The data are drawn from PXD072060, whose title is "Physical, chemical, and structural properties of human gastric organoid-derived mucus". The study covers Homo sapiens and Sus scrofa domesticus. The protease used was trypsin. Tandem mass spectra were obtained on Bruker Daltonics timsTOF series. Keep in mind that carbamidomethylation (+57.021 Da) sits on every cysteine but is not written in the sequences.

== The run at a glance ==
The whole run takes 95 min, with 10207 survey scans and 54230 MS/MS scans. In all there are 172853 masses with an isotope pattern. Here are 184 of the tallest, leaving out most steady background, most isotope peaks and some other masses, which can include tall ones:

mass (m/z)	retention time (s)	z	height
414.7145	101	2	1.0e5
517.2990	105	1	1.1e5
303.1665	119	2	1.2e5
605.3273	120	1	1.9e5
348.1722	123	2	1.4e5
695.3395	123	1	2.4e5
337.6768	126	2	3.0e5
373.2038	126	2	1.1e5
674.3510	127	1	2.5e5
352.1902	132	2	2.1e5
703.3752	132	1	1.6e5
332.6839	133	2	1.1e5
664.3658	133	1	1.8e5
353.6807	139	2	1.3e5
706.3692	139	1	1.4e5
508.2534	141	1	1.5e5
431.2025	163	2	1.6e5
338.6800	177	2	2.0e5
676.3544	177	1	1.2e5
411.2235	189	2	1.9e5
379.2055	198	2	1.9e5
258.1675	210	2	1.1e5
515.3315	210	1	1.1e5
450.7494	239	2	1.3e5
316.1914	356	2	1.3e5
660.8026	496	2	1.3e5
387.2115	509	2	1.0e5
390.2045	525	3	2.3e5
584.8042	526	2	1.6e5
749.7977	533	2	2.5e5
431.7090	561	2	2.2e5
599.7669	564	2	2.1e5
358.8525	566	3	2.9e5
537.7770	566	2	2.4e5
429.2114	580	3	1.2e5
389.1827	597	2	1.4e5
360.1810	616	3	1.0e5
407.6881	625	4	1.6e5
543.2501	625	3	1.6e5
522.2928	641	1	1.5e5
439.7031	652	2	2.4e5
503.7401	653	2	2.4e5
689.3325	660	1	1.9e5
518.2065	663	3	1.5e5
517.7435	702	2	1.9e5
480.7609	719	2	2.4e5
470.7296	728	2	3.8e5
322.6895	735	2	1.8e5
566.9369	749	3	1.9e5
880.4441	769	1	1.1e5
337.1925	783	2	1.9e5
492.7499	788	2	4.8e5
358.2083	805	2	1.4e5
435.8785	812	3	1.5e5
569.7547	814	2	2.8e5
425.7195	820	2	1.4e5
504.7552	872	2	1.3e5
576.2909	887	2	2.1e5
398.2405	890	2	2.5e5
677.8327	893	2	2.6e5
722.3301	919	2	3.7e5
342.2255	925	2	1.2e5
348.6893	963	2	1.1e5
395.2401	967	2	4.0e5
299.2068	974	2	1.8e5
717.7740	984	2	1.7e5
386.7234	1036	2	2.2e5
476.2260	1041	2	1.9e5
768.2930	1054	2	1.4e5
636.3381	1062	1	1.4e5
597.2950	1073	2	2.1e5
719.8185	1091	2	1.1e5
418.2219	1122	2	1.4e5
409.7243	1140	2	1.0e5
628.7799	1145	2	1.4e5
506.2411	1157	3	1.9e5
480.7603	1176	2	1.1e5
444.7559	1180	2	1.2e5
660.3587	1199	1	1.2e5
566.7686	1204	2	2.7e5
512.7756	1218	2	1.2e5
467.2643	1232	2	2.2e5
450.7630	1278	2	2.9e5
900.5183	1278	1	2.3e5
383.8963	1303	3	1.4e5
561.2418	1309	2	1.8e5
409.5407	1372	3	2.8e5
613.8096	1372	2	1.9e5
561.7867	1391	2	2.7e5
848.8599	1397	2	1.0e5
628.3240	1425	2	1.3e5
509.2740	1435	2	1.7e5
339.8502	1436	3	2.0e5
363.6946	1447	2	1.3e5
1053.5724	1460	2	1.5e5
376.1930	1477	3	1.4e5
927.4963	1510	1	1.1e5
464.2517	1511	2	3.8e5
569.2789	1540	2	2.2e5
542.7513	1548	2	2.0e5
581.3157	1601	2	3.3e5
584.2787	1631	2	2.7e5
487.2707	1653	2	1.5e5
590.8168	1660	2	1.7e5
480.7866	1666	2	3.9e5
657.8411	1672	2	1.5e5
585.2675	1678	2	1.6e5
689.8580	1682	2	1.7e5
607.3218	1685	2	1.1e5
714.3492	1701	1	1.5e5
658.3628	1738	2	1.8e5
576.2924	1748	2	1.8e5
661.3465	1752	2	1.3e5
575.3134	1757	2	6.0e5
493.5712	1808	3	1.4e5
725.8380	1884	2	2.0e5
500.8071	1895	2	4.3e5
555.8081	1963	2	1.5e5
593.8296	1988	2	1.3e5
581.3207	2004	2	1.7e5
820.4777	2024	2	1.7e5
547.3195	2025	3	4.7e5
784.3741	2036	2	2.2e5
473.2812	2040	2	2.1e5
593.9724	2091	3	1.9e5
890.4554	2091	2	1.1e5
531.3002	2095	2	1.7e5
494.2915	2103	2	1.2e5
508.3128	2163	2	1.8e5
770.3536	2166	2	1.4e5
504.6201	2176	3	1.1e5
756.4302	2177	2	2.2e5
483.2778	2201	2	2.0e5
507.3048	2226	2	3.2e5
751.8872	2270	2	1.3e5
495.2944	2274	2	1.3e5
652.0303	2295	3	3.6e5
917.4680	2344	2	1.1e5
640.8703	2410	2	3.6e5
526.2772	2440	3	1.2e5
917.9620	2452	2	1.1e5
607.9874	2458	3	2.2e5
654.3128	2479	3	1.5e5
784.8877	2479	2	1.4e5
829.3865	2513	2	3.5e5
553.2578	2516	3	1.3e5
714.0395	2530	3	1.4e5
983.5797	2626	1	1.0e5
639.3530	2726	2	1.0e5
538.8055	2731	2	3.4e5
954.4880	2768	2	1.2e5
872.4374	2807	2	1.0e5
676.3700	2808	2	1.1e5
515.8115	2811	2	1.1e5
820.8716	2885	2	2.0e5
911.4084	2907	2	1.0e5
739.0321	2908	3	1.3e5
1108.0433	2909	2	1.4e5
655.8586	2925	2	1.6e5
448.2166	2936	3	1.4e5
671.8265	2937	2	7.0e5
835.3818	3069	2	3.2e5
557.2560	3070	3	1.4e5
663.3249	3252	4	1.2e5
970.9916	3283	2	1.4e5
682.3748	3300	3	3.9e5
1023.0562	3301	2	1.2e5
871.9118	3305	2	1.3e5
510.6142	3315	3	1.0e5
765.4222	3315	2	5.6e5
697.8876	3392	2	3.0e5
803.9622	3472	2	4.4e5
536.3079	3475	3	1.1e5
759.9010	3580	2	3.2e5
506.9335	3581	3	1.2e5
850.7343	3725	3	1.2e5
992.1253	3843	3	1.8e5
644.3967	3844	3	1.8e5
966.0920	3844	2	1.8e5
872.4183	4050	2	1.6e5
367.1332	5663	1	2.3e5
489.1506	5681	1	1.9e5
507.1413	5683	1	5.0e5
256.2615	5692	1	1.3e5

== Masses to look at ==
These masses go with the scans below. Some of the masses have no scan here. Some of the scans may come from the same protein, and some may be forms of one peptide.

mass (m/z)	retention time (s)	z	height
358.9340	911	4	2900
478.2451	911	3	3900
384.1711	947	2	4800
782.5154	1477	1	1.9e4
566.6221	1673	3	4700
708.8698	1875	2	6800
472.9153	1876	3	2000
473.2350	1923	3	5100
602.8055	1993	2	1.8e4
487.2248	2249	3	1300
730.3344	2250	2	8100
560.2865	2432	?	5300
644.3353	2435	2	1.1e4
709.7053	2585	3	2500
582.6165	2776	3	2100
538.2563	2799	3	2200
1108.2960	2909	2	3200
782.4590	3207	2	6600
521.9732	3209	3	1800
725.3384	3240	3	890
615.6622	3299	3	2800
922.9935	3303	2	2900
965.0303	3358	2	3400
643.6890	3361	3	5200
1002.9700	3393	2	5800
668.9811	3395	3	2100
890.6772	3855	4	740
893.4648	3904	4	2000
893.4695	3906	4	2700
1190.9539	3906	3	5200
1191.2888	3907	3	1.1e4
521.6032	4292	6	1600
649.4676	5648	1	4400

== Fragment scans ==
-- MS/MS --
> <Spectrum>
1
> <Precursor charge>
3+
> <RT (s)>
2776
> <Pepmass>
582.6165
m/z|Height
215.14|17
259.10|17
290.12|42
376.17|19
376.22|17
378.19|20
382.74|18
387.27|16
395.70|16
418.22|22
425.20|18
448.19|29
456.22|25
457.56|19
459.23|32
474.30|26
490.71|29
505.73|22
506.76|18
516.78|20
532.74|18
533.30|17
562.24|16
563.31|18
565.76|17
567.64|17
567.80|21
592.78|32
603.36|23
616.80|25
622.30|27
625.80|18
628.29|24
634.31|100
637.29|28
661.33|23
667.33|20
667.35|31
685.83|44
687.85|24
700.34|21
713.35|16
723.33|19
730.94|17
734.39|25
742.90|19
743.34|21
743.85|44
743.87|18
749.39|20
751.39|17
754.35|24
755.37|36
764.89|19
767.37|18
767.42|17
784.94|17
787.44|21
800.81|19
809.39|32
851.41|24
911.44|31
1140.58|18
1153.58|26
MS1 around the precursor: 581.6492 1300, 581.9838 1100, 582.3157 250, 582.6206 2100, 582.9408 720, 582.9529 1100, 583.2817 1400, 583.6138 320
Fragment annotation:
b3+ 290.12
y3+ 376.17
b5+ 448.19
b11-NH3++ 505.73
y5+ 622.30
b14++ 685.83
b15++ 743.34
y15-H2O++ 755.37
Top candidate: SMAASGNLGHTPFVDEL
Match probability: 90%
Runners-up: none

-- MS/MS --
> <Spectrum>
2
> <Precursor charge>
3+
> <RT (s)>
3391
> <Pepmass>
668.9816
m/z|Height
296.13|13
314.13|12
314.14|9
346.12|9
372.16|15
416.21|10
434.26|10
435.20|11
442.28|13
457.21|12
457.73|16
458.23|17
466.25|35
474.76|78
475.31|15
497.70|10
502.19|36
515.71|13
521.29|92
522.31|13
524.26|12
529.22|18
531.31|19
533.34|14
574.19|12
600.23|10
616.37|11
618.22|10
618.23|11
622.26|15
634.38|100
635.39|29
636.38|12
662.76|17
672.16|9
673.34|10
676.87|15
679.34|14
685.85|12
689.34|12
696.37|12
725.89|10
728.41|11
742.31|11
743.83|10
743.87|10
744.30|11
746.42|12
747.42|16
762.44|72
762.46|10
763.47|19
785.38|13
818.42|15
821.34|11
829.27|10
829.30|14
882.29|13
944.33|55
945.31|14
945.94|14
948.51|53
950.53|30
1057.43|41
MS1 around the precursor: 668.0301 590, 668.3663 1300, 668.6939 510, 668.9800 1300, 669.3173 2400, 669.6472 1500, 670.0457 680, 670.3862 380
Fragment annotation:
b3-H2O+ 296.13
b3+ 314.14
internal QLSS 416.21
y4+ 434.26
y8-NH3++ 466.25
y8++ 474.76
b5+ 502.19
y5+ 521.29
y9-H2O++ 522.31
y9++ 531.31
y6-H2O+ 616.37
y6+ 634.38
y12-H2O++ 685.85
y13-NH3++ 743.87
y7+ 762.44
b8+ 829.30
b9+ 944.33
y8+ 948.51
b10+ 1057.43
Top candidate: DPTGMDPDDIWQLSSSLK
Match probability: 99%
Runners-up: none

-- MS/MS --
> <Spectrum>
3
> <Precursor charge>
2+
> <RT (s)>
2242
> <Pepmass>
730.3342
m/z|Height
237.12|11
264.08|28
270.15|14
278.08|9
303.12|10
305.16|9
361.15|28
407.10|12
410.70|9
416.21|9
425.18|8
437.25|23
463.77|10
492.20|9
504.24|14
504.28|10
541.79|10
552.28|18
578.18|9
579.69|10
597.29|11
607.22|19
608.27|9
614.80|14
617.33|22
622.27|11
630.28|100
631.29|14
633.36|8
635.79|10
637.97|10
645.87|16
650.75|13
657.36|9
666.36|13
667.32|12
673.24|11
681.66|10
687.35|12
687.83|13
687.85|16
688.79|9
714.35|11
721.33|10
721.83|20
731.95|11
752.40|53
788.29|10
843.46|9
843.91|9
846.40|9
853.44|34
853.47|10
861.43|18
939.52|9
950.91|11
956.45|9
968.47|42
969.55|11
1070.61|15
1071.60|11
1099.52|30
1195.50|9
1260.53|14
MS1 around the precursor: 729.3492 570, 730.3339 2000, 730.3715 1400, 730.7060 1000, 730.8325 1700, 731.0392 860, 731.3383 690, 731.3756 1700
Fragment annotation:
b3+ 361.15
internal CMD 407.10
y3+ 437.25
b4+ 492.20
y4+ 552.28
b5+ 607.22
y10++ 630.28
prec-H2O++ 721.33
prec-NH3++ 721.83
y6+ 752.40
y7+ 853.44
y8+ 968.47
y9+ 1099.52
Top candidate: SLCMDTSLDVYR
Match probability: 99%
Runners-up: none

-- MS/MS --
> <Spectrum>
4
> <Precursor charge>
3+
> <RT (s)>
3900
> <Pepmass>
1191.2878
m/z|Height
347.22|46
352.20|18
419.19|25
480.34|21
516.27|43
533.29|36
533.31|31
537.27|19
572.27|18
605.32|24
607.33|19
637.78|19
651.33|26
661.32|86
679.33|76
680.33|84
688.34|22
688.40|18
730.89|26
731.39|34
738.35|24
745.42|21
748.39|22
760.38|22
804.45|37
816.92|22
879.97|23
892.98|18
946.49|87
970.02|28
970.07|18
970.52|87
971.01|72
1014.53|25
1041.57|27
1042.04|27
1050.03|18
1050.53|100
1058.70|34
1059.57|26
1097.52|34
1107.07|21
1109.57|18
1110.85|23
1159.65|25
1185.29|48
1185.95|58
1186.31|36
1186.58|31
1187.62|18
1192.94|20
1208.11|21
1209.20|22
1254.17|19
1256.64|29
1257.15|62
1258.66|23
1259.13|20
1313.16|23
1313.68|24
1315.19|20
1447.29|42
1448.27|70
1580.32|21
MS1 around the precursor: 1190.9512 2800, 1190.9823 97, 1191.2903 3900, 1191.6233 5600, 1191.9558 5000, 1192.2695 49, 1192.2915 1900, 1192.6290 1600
Fragment annotation:
b5+ 516.27
y5+ 533.29
b6-H2O+ 661.32
b6+ 679.33
y14++ 731.39
y8+ 804.45
b9+ 946.49
y19++ 970.52
b10-H2O+ 1041.57
y20++ 1050.53
b10+ 1059.57
y21++ 1107.07
prec-H2O+++ 1185.29
y24++ 1257.15
y25++ 1313.68
y28++ 1447.29
Top candidate: TELATYPGIIVSNICPGPVQSNIVEN[Deamidated]SLAGEVTK
Match probability: 35%
Runners-up: TELATYPGIIVSNICPGPVQSN[Deamidated]IVENSLAGEVTK (confidence 25%); TELATYPGIIVSNICPGPVQ[Deamidated]SNIVENSLAGEVTK (confidence 15%); TELATYPGIIVSN[Deamidated]ICPGPVQSNIVENSLAGEVTK (confidence 10%)

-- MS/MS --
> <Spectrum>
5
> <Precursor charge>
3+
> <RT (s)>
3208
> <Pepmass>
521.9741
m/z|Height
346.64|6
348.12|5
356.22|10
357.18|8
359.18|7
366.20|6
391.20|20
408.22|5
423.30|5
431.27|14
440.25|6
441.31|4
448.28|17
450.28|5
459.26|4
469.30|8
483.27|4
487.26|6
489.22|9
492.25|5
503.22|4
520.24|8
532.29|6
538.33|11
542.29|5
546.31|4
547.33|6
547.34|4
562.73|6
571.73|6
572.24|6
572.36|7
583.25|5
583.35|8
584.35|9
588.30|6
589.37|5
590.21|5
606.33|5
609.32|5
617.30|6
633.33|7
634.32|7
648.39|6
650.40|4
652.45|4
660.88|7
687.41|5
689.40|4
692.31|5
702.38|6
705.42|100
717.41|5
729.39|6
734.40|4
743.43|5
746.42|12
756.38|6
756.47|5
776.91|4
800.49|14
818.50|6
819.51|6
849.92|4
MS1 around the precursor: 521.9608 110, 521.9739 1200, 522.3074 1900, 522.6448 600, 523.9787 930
Fragment annotation:
b3+ 356.22
internal LNY 391.20
a4+ 441.31
y4+ 448.28
b4+ 469.30
internal ELNY 520.24
y5+ 547.34
b5+ 583.35
y6+ 648.39
y7-H2O+ 687.41
y7+ 705.42
y13-NH3++ 717.41
b6-NH3+ 729.39
b6+ 746.42
y8-H2O+ 800.49
y8+ 818.50
y8+ isotope 819.51
Top candidate: LIELNYLGTVSLTK
Match probability: 99%
Runners-up: none

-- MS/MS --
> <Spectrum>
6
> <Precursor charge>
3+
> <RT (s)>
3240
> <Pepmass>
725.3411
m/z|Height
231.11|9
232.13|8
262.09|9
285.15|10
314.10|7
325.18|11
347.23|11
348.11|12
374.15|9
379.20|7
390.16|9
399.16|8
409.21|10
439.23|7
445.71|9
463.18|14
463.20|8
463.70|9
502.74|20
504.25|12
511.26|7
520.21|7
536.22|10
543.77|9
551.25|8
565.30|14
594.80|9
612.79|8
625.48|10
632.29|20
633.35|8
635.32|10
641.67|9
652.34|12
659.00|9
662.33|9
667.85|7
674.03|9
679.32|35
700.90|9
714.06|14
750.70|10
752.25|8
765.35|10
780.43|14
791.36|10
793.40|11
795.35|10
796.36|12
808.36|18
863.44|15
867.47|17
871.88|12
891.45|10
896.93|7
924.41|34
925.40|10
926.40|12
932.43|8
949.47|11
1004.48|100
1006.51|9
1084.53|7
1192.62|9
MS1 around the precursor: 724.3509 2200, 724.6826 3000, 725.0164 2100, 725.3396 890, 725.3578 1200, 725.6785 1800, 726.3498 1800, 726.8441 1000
Fragment annotation:
y3+ 379.20
y8-NH3++ 445.71
y9++ 502.74
y10-NH3++ 543.77
y5+ 551.25
b6+ 632.29
y6+ 679.32
b7+ 795.35
y7+ 808.36
b8+ 924.41
y9+ 1004.48
Top candidate: FCPAGVYEFVPVEQGDGFR
Match probability: 90%
Runners-up: none

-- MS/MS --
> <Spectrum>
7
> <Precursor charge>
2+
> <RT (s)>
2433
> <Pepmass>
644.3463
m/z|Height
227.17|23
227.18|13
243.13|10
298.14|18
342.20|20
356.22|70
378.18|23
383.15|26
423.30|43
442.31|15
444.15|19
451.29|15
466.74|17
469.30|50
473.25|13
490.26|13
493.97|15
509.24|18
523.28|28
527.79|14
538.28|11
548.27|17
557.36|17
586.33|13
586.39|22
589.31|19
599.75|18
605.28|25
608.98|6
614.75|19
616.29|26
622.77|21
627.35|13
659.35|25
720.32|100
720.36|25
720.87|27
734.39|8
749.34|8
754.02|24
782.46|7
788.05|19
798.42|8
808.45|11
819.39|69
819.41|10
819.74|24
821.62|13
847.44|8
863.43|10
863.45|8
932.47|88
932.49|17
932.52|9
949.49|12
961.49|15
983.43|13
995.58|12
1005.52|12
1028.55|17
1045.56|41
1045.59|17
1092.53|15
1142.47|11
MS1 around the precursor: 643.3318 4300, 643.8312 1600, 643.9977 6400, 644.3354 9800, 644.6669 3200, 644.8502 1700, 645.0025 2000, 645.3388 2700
Fragment annotation:
b2+ 243.13
b3+ 356.22
b4-H2O+ 451.29
y8++ 466.74
b4+ 469.30
y4+ 490.26
y9++ 523.28
y5+ 605.28
y6+ 720.32
b7+ 798.42
y7+ 819.39
y8+ 932.47
y9-NH3+ 1028.55
y9+ 1045.56
Top candidate: EIILVDDLSDR
Match probability: 99%
Runners-up: none

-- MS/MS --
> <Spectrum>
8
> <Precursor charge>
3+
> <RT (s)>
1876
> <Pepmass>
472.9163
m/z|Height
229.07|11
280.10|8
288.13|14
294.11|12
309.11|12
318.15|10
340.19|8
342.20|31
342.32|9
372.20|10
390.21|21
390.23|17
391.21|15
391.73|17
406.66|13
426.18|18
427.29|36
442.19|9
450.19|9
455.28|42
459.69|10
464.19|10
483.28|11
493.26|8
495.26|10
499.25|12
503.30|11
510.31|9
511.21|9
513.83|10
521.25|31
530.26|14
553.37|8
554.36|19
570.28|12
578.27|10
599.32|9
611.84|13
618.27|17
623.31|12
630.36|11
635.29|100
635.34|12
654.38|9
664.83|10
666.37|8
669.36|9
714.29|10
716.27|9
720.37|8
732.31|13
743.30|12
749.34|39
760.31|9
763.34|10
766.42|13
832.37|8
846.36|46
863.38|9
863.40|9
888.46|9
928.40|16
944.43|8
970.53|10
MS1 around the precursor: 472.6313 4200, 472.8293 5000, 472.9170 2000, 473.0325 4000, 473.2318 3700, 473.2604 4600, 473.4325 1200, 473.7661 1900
Fragment annotation:
y6++ 318.15
b3+ 342.20
y3-H2O+ 372.20
y3+ 390.21
a4+ 427.29
b4+ 455.28
y4+ 521.25
b5+ 554.36
y5+ 578.27
y6-NH3+ 618.27
y6+ 635.29
y7-NH3+ 732.31
y7+ 749.34
y8-NH3+ 846.36
y8+ 863.38
y9-H2O+ 944.43
Top candidate: IDILVNNGGMSQR
Match probability: 99%
Runners-up: none

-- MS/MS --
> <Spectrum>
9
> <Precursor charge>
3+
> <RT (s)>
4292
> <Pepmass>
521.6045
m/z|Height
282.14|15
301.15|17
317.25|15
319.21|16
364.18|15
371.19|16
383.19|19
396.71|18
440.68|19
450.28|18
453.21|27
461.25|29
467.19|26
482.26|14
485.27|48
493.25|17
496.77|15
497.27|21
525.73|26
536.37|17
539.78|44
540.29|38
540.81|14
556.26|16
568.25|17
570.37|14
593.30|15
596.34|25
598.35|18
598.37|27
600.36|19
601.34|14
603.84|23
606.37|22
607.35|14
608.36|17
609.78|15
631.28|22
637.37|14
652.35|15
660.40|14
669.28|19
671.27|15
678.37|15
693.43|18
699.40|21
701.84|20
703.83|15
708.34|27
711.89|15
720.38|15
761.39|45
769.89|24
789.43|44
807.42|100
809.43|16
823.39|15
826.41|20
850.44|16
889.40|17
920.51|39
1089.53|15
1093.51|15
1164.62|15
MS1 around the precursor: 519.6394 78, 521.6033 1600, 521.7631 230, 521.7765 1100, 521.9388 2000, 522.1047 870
Fragment annotation: no ion series assigned
Top candidate: no peptide assigned

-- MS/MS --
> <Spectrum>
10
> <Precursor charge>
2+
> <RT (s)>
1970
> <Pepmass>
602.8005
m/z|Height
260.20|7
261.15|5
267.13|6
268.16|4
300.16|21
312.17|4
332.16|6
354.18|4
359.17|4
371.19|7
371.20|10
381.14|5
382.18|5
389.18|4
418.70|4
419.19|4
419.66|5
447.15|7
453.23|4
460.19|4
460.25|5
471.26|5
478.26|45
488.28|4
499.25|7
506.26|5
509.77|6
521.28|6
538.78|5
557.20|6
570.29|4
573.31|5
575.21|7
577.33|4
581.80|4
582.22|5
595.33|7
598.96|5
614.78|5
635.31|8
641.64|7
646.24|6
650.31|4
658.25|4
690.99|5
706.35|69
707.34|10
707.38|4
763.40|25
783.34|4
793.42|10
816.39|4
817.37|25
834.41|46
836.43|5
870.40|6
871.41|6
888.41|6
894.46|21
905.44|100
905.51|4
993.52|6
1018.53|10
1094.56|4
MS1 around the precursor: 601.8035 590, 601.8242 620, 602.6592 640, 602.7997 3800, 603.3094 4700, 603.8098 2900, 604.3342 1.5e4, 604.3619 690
Fragment annotation:
y2+ 260.20
b3+ 300.16
b4+ 371.19
y8++ 453.23
a5+ 471.26
b5+ 499.25
y4+ 506.26
y9++ 509.77
b6+ 570.29
y5+ 635.31
y6+ 706.35
y7-H2O+ 816.39
y7-NH3+ 817.37
y7+ 834.41
y8-NH3+ 888.41
y8+ 905.44
y9+ 1018.53
Top candidate: DAIAQAEMDLK
Match probability: 99%
Runners-up: none

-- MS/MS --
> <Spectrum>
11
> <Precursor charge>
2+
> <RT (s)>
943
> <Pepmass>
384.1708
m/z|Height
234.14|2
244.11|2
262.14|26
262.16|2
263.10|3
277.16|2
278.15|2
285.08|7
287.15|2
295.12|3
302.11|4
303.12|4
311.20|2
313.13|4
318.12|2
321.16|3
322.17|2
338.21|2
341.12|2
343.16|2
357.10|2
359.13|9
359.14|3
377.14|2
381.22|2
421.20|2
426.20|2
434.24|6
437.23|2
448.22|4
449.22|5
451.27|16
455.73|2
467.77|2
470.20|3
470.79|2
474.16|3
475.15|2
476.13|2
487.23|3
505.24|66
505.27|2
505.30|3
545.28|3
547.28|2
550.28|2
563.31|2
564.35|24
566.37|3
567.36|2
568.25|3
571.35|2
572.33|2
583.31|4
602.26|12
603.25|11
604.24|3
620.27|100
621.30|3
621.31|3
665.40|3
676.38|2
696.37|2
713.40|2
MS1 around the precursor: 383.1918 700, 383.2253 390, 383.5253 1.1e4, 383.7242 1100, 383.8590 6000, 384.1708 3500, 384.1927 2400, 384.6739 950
Fragment annotation: no ion series assigned
Top candidate: no reliable match

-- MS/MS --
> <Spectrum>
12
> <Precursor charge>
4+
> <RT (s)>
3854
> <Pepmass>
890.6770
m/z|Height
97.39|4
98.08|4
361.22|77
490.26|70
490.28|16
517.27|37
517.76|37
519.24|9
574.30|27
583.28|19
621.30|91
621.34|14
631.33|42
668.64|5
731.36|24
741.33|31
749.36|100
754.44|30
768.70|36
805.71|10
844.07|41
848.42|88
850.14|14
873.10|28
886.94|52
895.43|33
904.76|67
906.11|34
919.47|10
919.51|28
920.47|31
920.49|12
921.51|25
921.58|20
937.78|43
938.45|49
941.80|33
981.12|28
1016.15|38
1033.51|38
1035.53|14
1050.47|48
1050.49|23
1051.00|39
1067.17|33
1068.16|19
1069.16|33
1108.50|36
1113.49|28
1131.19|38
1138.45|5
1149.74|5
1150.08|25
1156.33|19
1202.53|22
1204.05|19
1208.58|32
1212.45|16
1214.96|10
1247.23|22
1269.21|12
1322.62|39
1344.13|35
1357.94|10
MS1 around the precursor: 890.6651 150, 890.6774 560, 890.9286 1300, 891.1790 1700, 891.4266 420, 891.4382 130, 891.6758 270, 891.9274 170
Fragment annotation:
y3+ 361.22
b5+ 490.26
y9++ 517.27
y5+ 621.30
y13++ 731.36
y6+ 749.36
y7+ 848.42
b24+++ 904.76
y8+ 919.47
b25+++ 937.78
y9+ 1033.51
b28+++ 1067.17
Top candidate: GLATFCLDKDALRDEYDDLSDLNAVQMESVR
Match probability: 90%
Runners-up: none

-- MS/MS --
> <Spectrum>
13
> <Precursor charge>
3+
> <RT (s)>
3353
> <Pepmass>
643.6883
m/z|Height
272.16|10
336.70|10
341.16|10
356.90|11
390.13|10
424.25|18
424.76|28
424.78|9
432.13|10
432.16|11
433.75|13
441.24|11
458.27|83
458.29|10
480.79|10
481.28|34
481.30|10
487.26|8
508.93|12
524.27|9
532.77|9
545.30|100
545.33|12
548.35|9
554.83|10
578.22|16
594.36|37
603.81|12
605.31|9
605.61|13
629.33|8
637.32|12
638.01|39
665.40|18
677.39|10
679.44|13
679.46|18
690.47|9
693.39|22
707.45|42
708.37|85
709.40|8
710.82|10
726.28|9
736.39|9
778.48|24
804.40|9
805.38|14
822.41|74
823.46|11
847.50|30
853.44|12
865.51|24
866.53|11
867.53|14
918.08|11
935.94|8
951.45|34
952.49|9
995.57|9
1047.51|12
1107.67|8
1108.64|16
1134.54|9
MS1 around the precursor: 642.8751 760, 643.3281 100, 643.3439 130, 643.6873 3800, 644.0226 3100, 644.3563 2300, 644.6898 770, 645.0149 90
Fragment annotation:
internal IAS 272.16
y4-NH3+ 441.24
y4+ 458.27
internal PNGLV 481.28
y9++ 532.77
y5+ 545.30
b6+ 594.36
prec-NH3+++ 638.01
b7+ 707.45
y6+ 708.37
b8+ 778.48
y7-H2O+ 804.40
y7-NH3+ 805.38
y7+ 822.41
b9-H2O+ 847.50
b9+ 865.51
y8+ 951.45
y9-NH3+ 1047.51
y10-NH3+ 1134.54
Top candidate: LPNGLVIASLENYSPVSR
Match probability: 98%
Runners-up: none

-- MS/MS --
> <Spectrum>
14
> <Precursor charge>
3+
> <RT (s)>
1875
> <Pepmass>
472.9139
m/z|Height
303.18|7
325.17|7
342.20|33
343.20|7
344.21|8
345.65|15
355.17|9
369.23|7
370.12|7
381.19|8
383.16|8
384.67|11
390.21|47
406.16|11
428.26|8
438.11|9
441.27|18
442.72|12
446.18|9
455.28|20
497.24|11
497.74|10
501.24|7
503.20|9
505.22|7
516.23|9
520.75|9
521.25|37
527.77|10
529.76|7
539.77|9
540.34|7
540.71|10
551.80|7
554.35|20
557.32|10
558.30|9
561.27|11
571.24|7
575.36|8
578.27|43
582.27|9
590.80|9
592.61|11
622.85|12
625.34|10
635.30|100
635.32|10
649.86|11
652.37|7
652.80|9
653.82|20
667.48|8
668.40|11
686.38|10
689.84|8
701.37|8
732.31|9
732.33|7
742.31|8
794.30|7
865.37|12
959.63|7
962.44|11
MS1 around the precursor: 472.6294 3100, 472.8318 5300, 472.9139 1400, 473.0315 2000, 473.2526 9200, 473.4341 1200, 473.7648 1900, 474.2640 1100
Same precursor as scan 8 and at about the same time. Recurring here: scan 8's b3+, b4+, b5+, y3+, y4+, y5+ and y6+.
Fragment annotation:
y2+ 303.18
b3+ 342.20
y3+ 390.21
internal DILV 441.27
b4+ 455.28
y4+ 521.25
y10-NH3++ 529.76
b5+ 554.35
y5+ 578.27
y6+ 635.30
b6+ 668.40
y7-NH3+ 732.31
y9+ 962.44
Top candidate: IDILVNNGGMSQR
Match probability: 99%
Runners-up: none

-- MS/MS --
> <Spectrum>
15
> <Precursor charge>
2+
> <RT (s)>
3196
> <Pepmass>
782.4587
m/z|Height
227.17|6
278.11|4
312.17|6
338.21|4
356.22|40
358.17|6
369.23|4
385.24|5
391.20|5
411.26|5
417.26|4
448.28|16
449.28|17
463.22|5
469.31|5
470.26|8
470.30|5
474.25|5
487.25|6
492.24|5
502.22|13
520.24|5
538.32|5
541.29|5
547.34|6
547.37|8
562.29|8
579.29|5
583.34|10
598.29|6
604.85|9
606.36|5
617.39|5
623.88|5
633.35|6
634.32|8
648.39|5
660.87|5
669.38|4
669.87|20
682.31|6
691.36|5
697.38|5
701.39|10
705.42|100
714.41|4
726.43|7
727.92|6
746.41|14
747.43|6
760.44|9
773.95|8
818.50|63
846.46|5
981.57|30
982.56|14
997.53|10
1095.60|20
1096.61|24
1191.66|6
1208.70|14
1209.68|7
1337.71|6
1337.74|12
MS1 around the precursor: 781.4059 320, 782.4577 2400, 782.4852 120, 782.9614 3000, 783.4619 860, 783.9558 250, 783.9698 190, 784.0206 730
Same neutral mass as scan 5, in a different charge state and at about the same time. The peaks in common include that scan's b3+, b4+, b6+, y4+, y5+, y6+, y7+ and y8+.
Fragment annotation:
internal NY 278.11
b3-H2O+ 338.21
b3+ 356.22
y4+ 448.28
b4+ 469.31
internal IELN 470.26
internal ELNY 520.24
y5+ 547.34
b5+ 583.34
y11++ 604.85
y6+ 648.39
y12-NH3++ 660.87
y12++ 669.38
y7+ 705.42
b6+ 746.41
prec-NH3++ 773.95
y8+ 818.50
y9+ 981.57
y10+ 1095.60
y11-NH3+ 1191.66
y11+ 1208.70
y12+ 1337.74
Top candidate: LIELNYLGTVSLTK
Match probability: 99%
Runners-up: none

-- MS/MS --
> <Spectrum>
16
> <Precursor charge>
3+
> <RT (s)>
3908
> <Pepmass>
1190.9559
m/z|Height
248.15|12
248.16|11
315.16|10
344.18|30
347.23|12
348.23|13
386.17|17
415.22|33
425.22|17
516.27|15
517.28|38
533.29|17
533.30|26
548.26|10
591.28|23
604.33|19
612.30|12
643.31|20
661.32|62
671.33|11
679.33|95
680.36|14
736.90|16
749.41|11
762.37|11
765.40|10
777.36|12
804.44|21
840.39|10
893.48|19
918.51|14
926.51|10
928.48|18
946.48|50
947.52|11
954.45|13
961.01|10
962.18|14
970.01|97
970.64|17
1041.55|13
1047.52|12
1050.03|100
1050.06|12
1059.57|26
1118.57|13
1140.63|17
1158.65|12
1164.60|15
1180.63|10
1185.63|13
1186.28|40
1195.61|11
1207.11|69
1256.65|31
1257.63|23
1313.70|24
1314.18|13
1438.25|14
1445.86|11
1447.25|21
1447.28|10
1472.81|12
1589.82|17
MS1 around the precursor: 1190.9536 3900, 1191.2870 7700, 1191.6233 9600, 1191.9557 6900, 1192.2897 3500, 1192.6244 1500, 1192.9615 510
Fragment annotation:
y2+ 248.16
b3+ 344.18
y3+ 347.23
b4+ 415.22
b5+ 516.27
y5+ 533.29
y6+ 604.33
b6-H2O+ 661.32
b6+ 679.33
y8+ 804.44
b9-H2O+ 928.48
b9+ 946.48
y19-H2O++ 961.01
y19++ 970.01
b10-H2O+ 1041.55
y10+ 1047.52
y20++ 1050.03
b10+ 1059.57
b11-H2O+ 1140.63
b11+ 1158.65
y23++ 1207.11
y24++ 1256.65
y28-NH3++ 1438.25
b14+ 1472.81
Top candidate: TELATYPGIIVSNICPGPVQSNIVENSLAGEVTK
Match probability: 90%
Runners-up: none

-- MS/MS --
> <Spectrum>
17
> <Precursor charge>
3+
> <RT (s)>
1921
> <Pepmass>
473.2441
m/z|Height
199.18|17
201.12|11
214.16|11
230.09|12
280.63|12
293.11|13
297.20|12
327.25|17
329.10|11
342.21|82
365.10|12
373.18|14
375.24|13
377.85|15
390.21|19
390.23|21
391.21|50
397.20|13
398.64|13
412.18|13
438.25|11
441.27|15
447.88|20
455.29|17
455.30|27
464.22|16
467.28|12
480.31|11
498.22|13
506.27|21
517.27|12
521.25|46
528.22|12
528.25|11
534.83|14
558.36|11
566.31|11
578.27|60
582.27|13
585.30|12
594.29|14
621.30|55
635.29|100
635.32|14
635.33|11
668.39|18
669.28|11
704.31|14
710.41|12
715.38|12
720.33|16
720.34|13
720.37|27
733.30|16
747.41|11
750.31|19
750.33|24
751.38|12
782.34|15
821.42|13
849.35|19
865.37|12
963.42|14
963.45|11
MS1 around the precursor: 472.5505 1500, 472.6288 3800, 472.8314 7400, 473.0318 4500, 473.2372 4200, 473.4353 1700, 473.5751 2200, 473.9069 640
Against scan 8, this peptide measures about 0.98 Da heavier. Shared peaks include scan 8's b3+, b4+, y3+, y4+, y5+ and y6+. Shifted by that mass: that scan's y7+ to 750.33.
Fragment annotation:
a2+ 201.12
y5-H2O++ 280.63
b3+ 342.21
y3-NH3+ 373.18
y3+ 390.21
y11+++ 397.20
internal DILV 441.27
b4+ 455.29
y4+ 521.25
y5+ 578.27
y6+ 635.29
b6+ 668.39
y7-NH3+ 733.30
y7+ 750.33
y9+ 963.42
Top candidate: IDILVNN[Deamidated]GGMSQR
Match probability: 98%
Runners-up: none

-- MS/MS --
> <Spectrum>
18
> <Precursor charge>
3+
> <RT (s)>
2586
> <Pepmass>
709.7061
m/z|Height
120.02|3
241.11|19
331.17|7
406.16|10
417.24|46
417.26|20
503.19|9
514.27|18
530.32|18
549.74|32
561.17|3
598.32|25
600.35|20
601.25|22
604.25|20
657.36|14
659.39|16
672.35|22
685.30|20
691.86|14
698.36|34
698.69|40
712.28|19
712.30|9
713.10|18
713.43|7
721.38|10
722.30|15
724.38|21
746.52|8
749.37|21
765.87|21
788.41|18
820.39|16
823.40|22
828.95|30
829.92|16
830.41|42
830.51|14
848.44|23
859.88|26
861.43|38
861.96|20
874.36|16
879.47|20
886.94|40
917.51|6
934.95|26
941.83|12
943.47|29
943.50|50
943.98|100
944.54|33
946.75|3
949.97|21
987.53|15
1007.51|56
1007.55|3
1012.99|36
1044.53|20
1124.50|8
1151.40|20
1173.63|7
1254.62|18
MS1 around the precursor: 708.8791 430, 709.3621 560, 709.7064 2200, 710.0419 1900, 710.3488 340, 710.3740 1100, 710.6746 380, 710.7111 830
Fragment annotation:
y3+ 417.24
y4+ 530.32
b5+ 598.32
y6+ 788.41
y13++ 829.92
y14++ 886.94
y15-NH3++ 934.95
y15++ 943.47
y16++ 1007.51
y8+ 1044.53
Top candidate: LQLNEDELKQQEELIER
Match probability: 99%
Runners-up: none

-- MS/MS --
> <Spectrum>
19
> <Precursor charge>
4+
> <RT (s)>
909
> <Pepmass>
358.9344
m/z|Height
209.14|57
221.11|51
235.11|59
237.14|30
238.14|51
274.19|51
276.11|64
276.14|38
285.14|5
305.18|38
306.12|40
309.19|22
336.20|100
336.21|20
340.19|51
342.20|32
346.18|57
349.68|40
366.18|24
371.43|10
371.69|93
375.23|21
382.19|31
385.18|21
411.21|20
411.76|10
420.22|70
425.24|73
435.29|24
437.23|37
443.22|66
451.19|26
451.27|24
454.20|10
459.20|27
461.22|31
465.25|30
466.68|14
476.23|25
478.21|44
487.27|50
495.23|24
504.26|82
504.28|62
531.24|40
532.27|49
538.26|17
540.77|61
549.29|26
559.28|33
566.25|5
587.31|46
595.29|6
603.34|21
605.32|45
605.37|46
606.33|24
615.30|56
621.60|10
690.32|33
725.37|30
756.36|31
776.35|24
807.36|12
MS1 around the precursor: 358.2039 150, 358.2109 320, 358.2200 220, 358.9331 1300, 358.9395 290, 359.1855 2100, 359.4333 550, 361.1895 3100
Fragment annotation:
b2+ 237.14
y2+ 274.19
b3+ 336.20
b6++ 346.18
y6++ 371.69
y3+ 375.23
y7-H2O++ 411.21
y7++ 420.22
b4+ 465.25
y8-NH3++ 476.23
y4+ 504.28
y5-H2O+ 587.31
y5+ 605.32
y6-NH3+ 725.37
Top candidate: VHVEEPHTETVR
Match probability: 99%
Runners-up: none

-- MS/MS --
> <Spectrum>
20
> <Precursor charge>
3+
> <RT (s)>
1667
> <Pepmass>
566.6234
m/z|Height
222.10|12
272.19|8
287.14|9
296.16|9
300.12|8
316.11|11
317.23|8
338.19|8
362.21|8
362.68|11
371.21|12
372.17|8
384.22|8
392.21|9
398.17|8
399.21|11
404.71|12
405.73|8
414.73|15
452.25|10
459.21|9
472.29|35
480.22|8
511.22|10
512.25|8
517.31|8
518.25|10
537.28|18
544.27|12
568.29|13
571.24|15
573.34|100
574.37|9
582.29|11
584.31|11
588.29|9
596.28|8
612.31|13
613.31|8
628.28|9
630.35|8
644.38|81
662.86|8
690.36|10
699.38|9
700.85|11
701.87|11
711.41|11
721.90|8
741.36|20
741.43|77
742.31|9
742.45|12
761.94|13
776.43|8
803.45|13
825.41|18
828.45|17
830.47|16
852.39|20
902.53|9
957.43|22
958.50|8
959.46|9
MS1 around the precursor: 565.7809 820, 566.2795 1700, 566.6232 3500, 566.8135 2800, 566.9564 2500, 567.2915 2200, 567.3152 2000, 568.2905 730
Fragment annotation:
b5-H2O+ 338.19
y7-H2O++ 362.21
y7++ 371.21
y8-H2O++ 405.73
y8++ 414.73
y4+ 472.29
b8-H2O+ 537.28
y5+ 573.34
a9+ 584.31
b9+ 612.31
y6+ 644.38
b10+ 741.36
y7+ 741.43
y8+ 828.45
b11-H2O+ 852.39
b12+ 957.43
Top candidate: GLGAGAGAGEESPATSLPR
Match probability: 90%
Runners-up: none

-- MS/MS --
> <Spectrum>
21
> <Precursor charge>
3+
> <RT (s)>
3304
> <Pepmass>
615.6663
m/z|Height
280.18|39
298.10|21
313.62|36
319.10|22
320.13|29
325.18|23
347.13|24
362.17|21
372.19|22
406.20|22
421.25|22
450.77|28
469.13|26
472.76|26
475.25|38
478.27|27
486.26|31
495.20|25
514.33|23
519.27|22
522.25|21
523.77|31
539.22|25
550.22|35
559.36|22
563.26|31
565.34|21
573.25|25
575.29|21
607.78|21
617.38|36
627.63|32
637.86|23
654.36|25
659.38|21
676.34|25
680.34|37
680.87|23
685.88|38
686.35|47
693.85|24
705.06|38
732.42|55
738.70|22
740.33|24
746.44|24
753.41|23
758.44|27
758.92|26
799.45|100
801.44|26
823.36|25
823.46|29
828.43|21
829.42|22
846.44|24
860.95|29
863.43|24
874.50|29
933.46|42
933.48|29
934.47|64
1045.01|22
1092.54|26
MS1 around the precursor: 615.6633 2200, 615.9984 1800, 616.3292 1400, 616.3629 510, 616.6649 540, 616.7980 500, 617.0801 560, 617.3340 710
Fragment annotation:
y5++ 280.18
b4+ 475.25
y10++ 523.77
y5+ 559.36
y13++ 685.88
b6+ 686.35
b7+ 799.45
y8-H2O+ 828.43
y8-NH3+ 829.42
y8+ 846.44
y9+ 933.46
Top candidate: VFLDPNILSDDGTVALR
Match probability: 90%
Runners-up: none

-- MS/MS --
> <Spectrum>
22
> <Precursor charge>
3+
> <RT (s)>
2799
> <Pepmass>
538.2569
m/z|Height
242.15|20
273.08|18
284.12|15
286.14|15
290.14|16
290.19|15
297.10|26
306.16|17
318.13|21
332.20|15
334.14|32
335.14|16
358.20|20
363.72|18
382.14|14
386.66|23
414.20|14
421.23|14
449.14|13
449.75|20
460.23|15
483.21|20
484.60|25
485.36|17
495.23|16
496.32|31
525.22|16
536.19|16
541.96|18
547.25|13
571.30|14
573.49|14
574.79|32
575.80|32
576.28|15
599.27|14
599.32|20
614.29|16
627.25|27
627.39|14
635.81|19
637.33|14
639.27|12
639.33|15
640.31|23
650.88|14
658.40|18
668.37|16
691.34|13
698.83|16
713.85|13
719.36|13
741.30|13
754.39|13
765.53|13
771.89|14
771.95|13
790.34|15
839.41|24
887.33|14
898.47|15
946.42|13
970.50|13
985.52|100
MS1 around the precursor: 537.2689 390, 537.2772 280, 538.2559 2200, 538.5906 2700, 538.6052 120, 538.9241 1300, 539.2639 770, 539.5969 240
Fragment annotation:
b3+ 334.14
y6++ 363.72
y7++ 421.23
y8++ 449.75
y4+ 496.32
y10++ 574.79
y11++ 640.31
b8+ 887.33
y8+ 898.47
y9+ 985.52
Top candidate: AFDMYSGDVMHLVK
Match probability: 99%
Runners-up: none

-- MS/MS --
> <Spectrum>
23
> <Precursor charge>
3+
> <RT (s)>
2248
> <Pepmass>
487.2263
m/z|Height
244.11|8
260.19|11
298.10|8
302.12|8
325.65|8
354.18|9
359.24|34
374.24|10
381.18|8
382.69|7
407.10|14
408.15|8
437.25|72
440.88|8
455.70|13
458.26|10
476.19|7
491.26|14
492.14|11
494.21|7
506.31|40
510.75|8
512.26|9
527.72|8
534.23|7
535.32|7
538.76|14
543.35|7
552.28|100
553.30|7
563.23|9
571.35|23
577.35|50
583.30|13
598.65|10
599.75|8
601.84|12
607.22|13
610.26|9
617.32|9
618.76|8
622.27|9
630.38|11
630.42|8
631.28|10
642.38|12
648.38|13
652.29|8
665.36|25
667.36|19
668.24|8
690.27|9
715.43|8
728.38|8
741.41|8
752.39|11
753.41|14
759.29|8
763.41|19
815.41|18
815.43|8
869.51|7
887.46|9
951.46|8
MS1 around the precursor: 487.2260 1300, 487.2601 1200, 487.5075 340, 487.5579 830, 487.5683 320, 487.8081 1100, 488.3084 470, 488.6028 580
Same neutral mass as scan 3, in a different charge state and at about the same time. Recurring here: scan 3's b5+, y3+, y4+ and y6+.
Fragment annotation:
internal CMD 407.10
y3+ 437.25
y4+ 552.28
b5+ 607.22
y5+ 665.36
y6+ 752.39
Top candidate: SLCMDTSLDVYR
Match probability: 90%
Runners-up: none

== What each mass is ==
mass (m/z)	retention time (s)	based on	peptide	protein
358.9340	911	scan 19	VHVEEPHTETVR	A2M
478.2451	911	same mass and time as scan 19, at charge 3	VHVEEPHTETVR	A2M
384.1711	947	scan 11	unknown	-
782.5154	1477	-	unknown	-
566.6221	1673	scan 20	GLGAGAGAGEESPATSLPR	PGRMC2
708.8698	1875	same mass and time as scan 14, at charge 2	IDILVNNGGMSQR	DHRS7
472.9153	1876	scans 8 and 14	IDILVNNGGMSQR	DHRS7
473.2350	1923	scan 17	IDILVNN[Deamidated]GGMSQR	DHRS7
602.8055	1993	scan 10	DAIAQAEMDLK	MCU
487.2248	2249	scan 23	SLCMDTSLDVYR	DHRS7
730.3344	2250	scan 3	SLCMDTSLDVYR	DHRS7
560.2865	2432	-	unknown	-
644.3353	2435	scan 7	EIILVDDLSDR	GALNT4
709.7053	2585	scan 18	LQLNEDELKQQEELIER	GALNT4
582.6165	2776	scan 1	SMAASGNLGHTPFVDEL	UQCRC2
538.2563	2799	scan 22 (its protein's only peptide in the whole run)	AFDMYSGDVMHLVK	FAM3D (rests on one peptide)
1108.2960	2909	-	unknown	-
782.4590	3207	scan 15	LIELNYLGTVSLTK	DHRS7
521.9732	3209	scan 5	LIELNYLGTVSLTK	DHRS7
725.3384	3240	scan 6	FCPAGVYEFVPVEQGDGFR	ETFDH
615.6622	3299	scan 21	VFLDPNILSDDGTVALR	PREP
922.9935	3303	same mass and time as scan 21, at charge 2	VFLDPNILSDDGTVALR	PREP
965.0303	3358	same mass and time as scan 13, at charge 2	LPNGLVIASLENYSPVSR	UQCRC2
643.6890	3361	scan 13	LPNGLVIASLENYSPVSR	UQCRC2
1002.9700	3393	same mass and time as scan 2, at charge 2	DPTGMDPDDIWQLSSSLK	SPCS2
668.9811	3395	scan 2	DPTGMDPDDIWQLSSSLK	SPCS2
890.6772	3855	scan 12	GLATFCLDKDALRDEYDDLSDLNAVQMESVR	PGRMC2
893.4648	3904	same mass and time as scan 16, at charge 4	TELATYPGIIVSNICPGPVQSNIVENSLAGEVTK	DHRS7
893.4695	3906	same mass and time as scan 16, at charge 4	TELATYPGIIVSNICPGPVQSNIVENSLAGEVTK	DHRS7
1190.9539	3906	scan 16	TELATYPGIIVSNICPGPVQSNIVENSLAGEVTK	DHRS7
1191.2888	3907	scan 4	TELATYPGIIVSNICPGPVQSNIVEN[Deamidated]SLAGEVTK (only a guess)	DHRS7, if the peptide is right
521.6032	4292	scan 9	unknown	-
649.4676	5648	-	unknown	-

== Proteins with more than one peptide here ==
- Scans 1 and 13: 2 peptides of Cytochrome b-c1 complex subunit 2, mitochondrial (UQCRC2, P22695). These scans cover residues 43-60 and 437-453 of its 453 residues.
- Scans 3, 5, 8, 14, 15, 16, 17 and 23: 4 peptides of Dehydrogenase/reductase SDR family member 7 (DHRS7, Q9Y394). These scans cover residues 132-156, 158-171 and 219-252 of its 339 residues. Scan 4 may belong here too.
- Scans 7 and 18: 2 peptides of Polypeptide N-acetylgalactosaminyltransferase 4 (GALNT4, Q8N4A0). These scans cover residues 83-99 and 169-179 of its 578 residues.
- Scans 12 and 20: 2 peptides of Membrane-associated progesterone receptor component 2 (PGRMC2, O15173). These scans cover residues 79-97 and 154-184 of its 223 residues.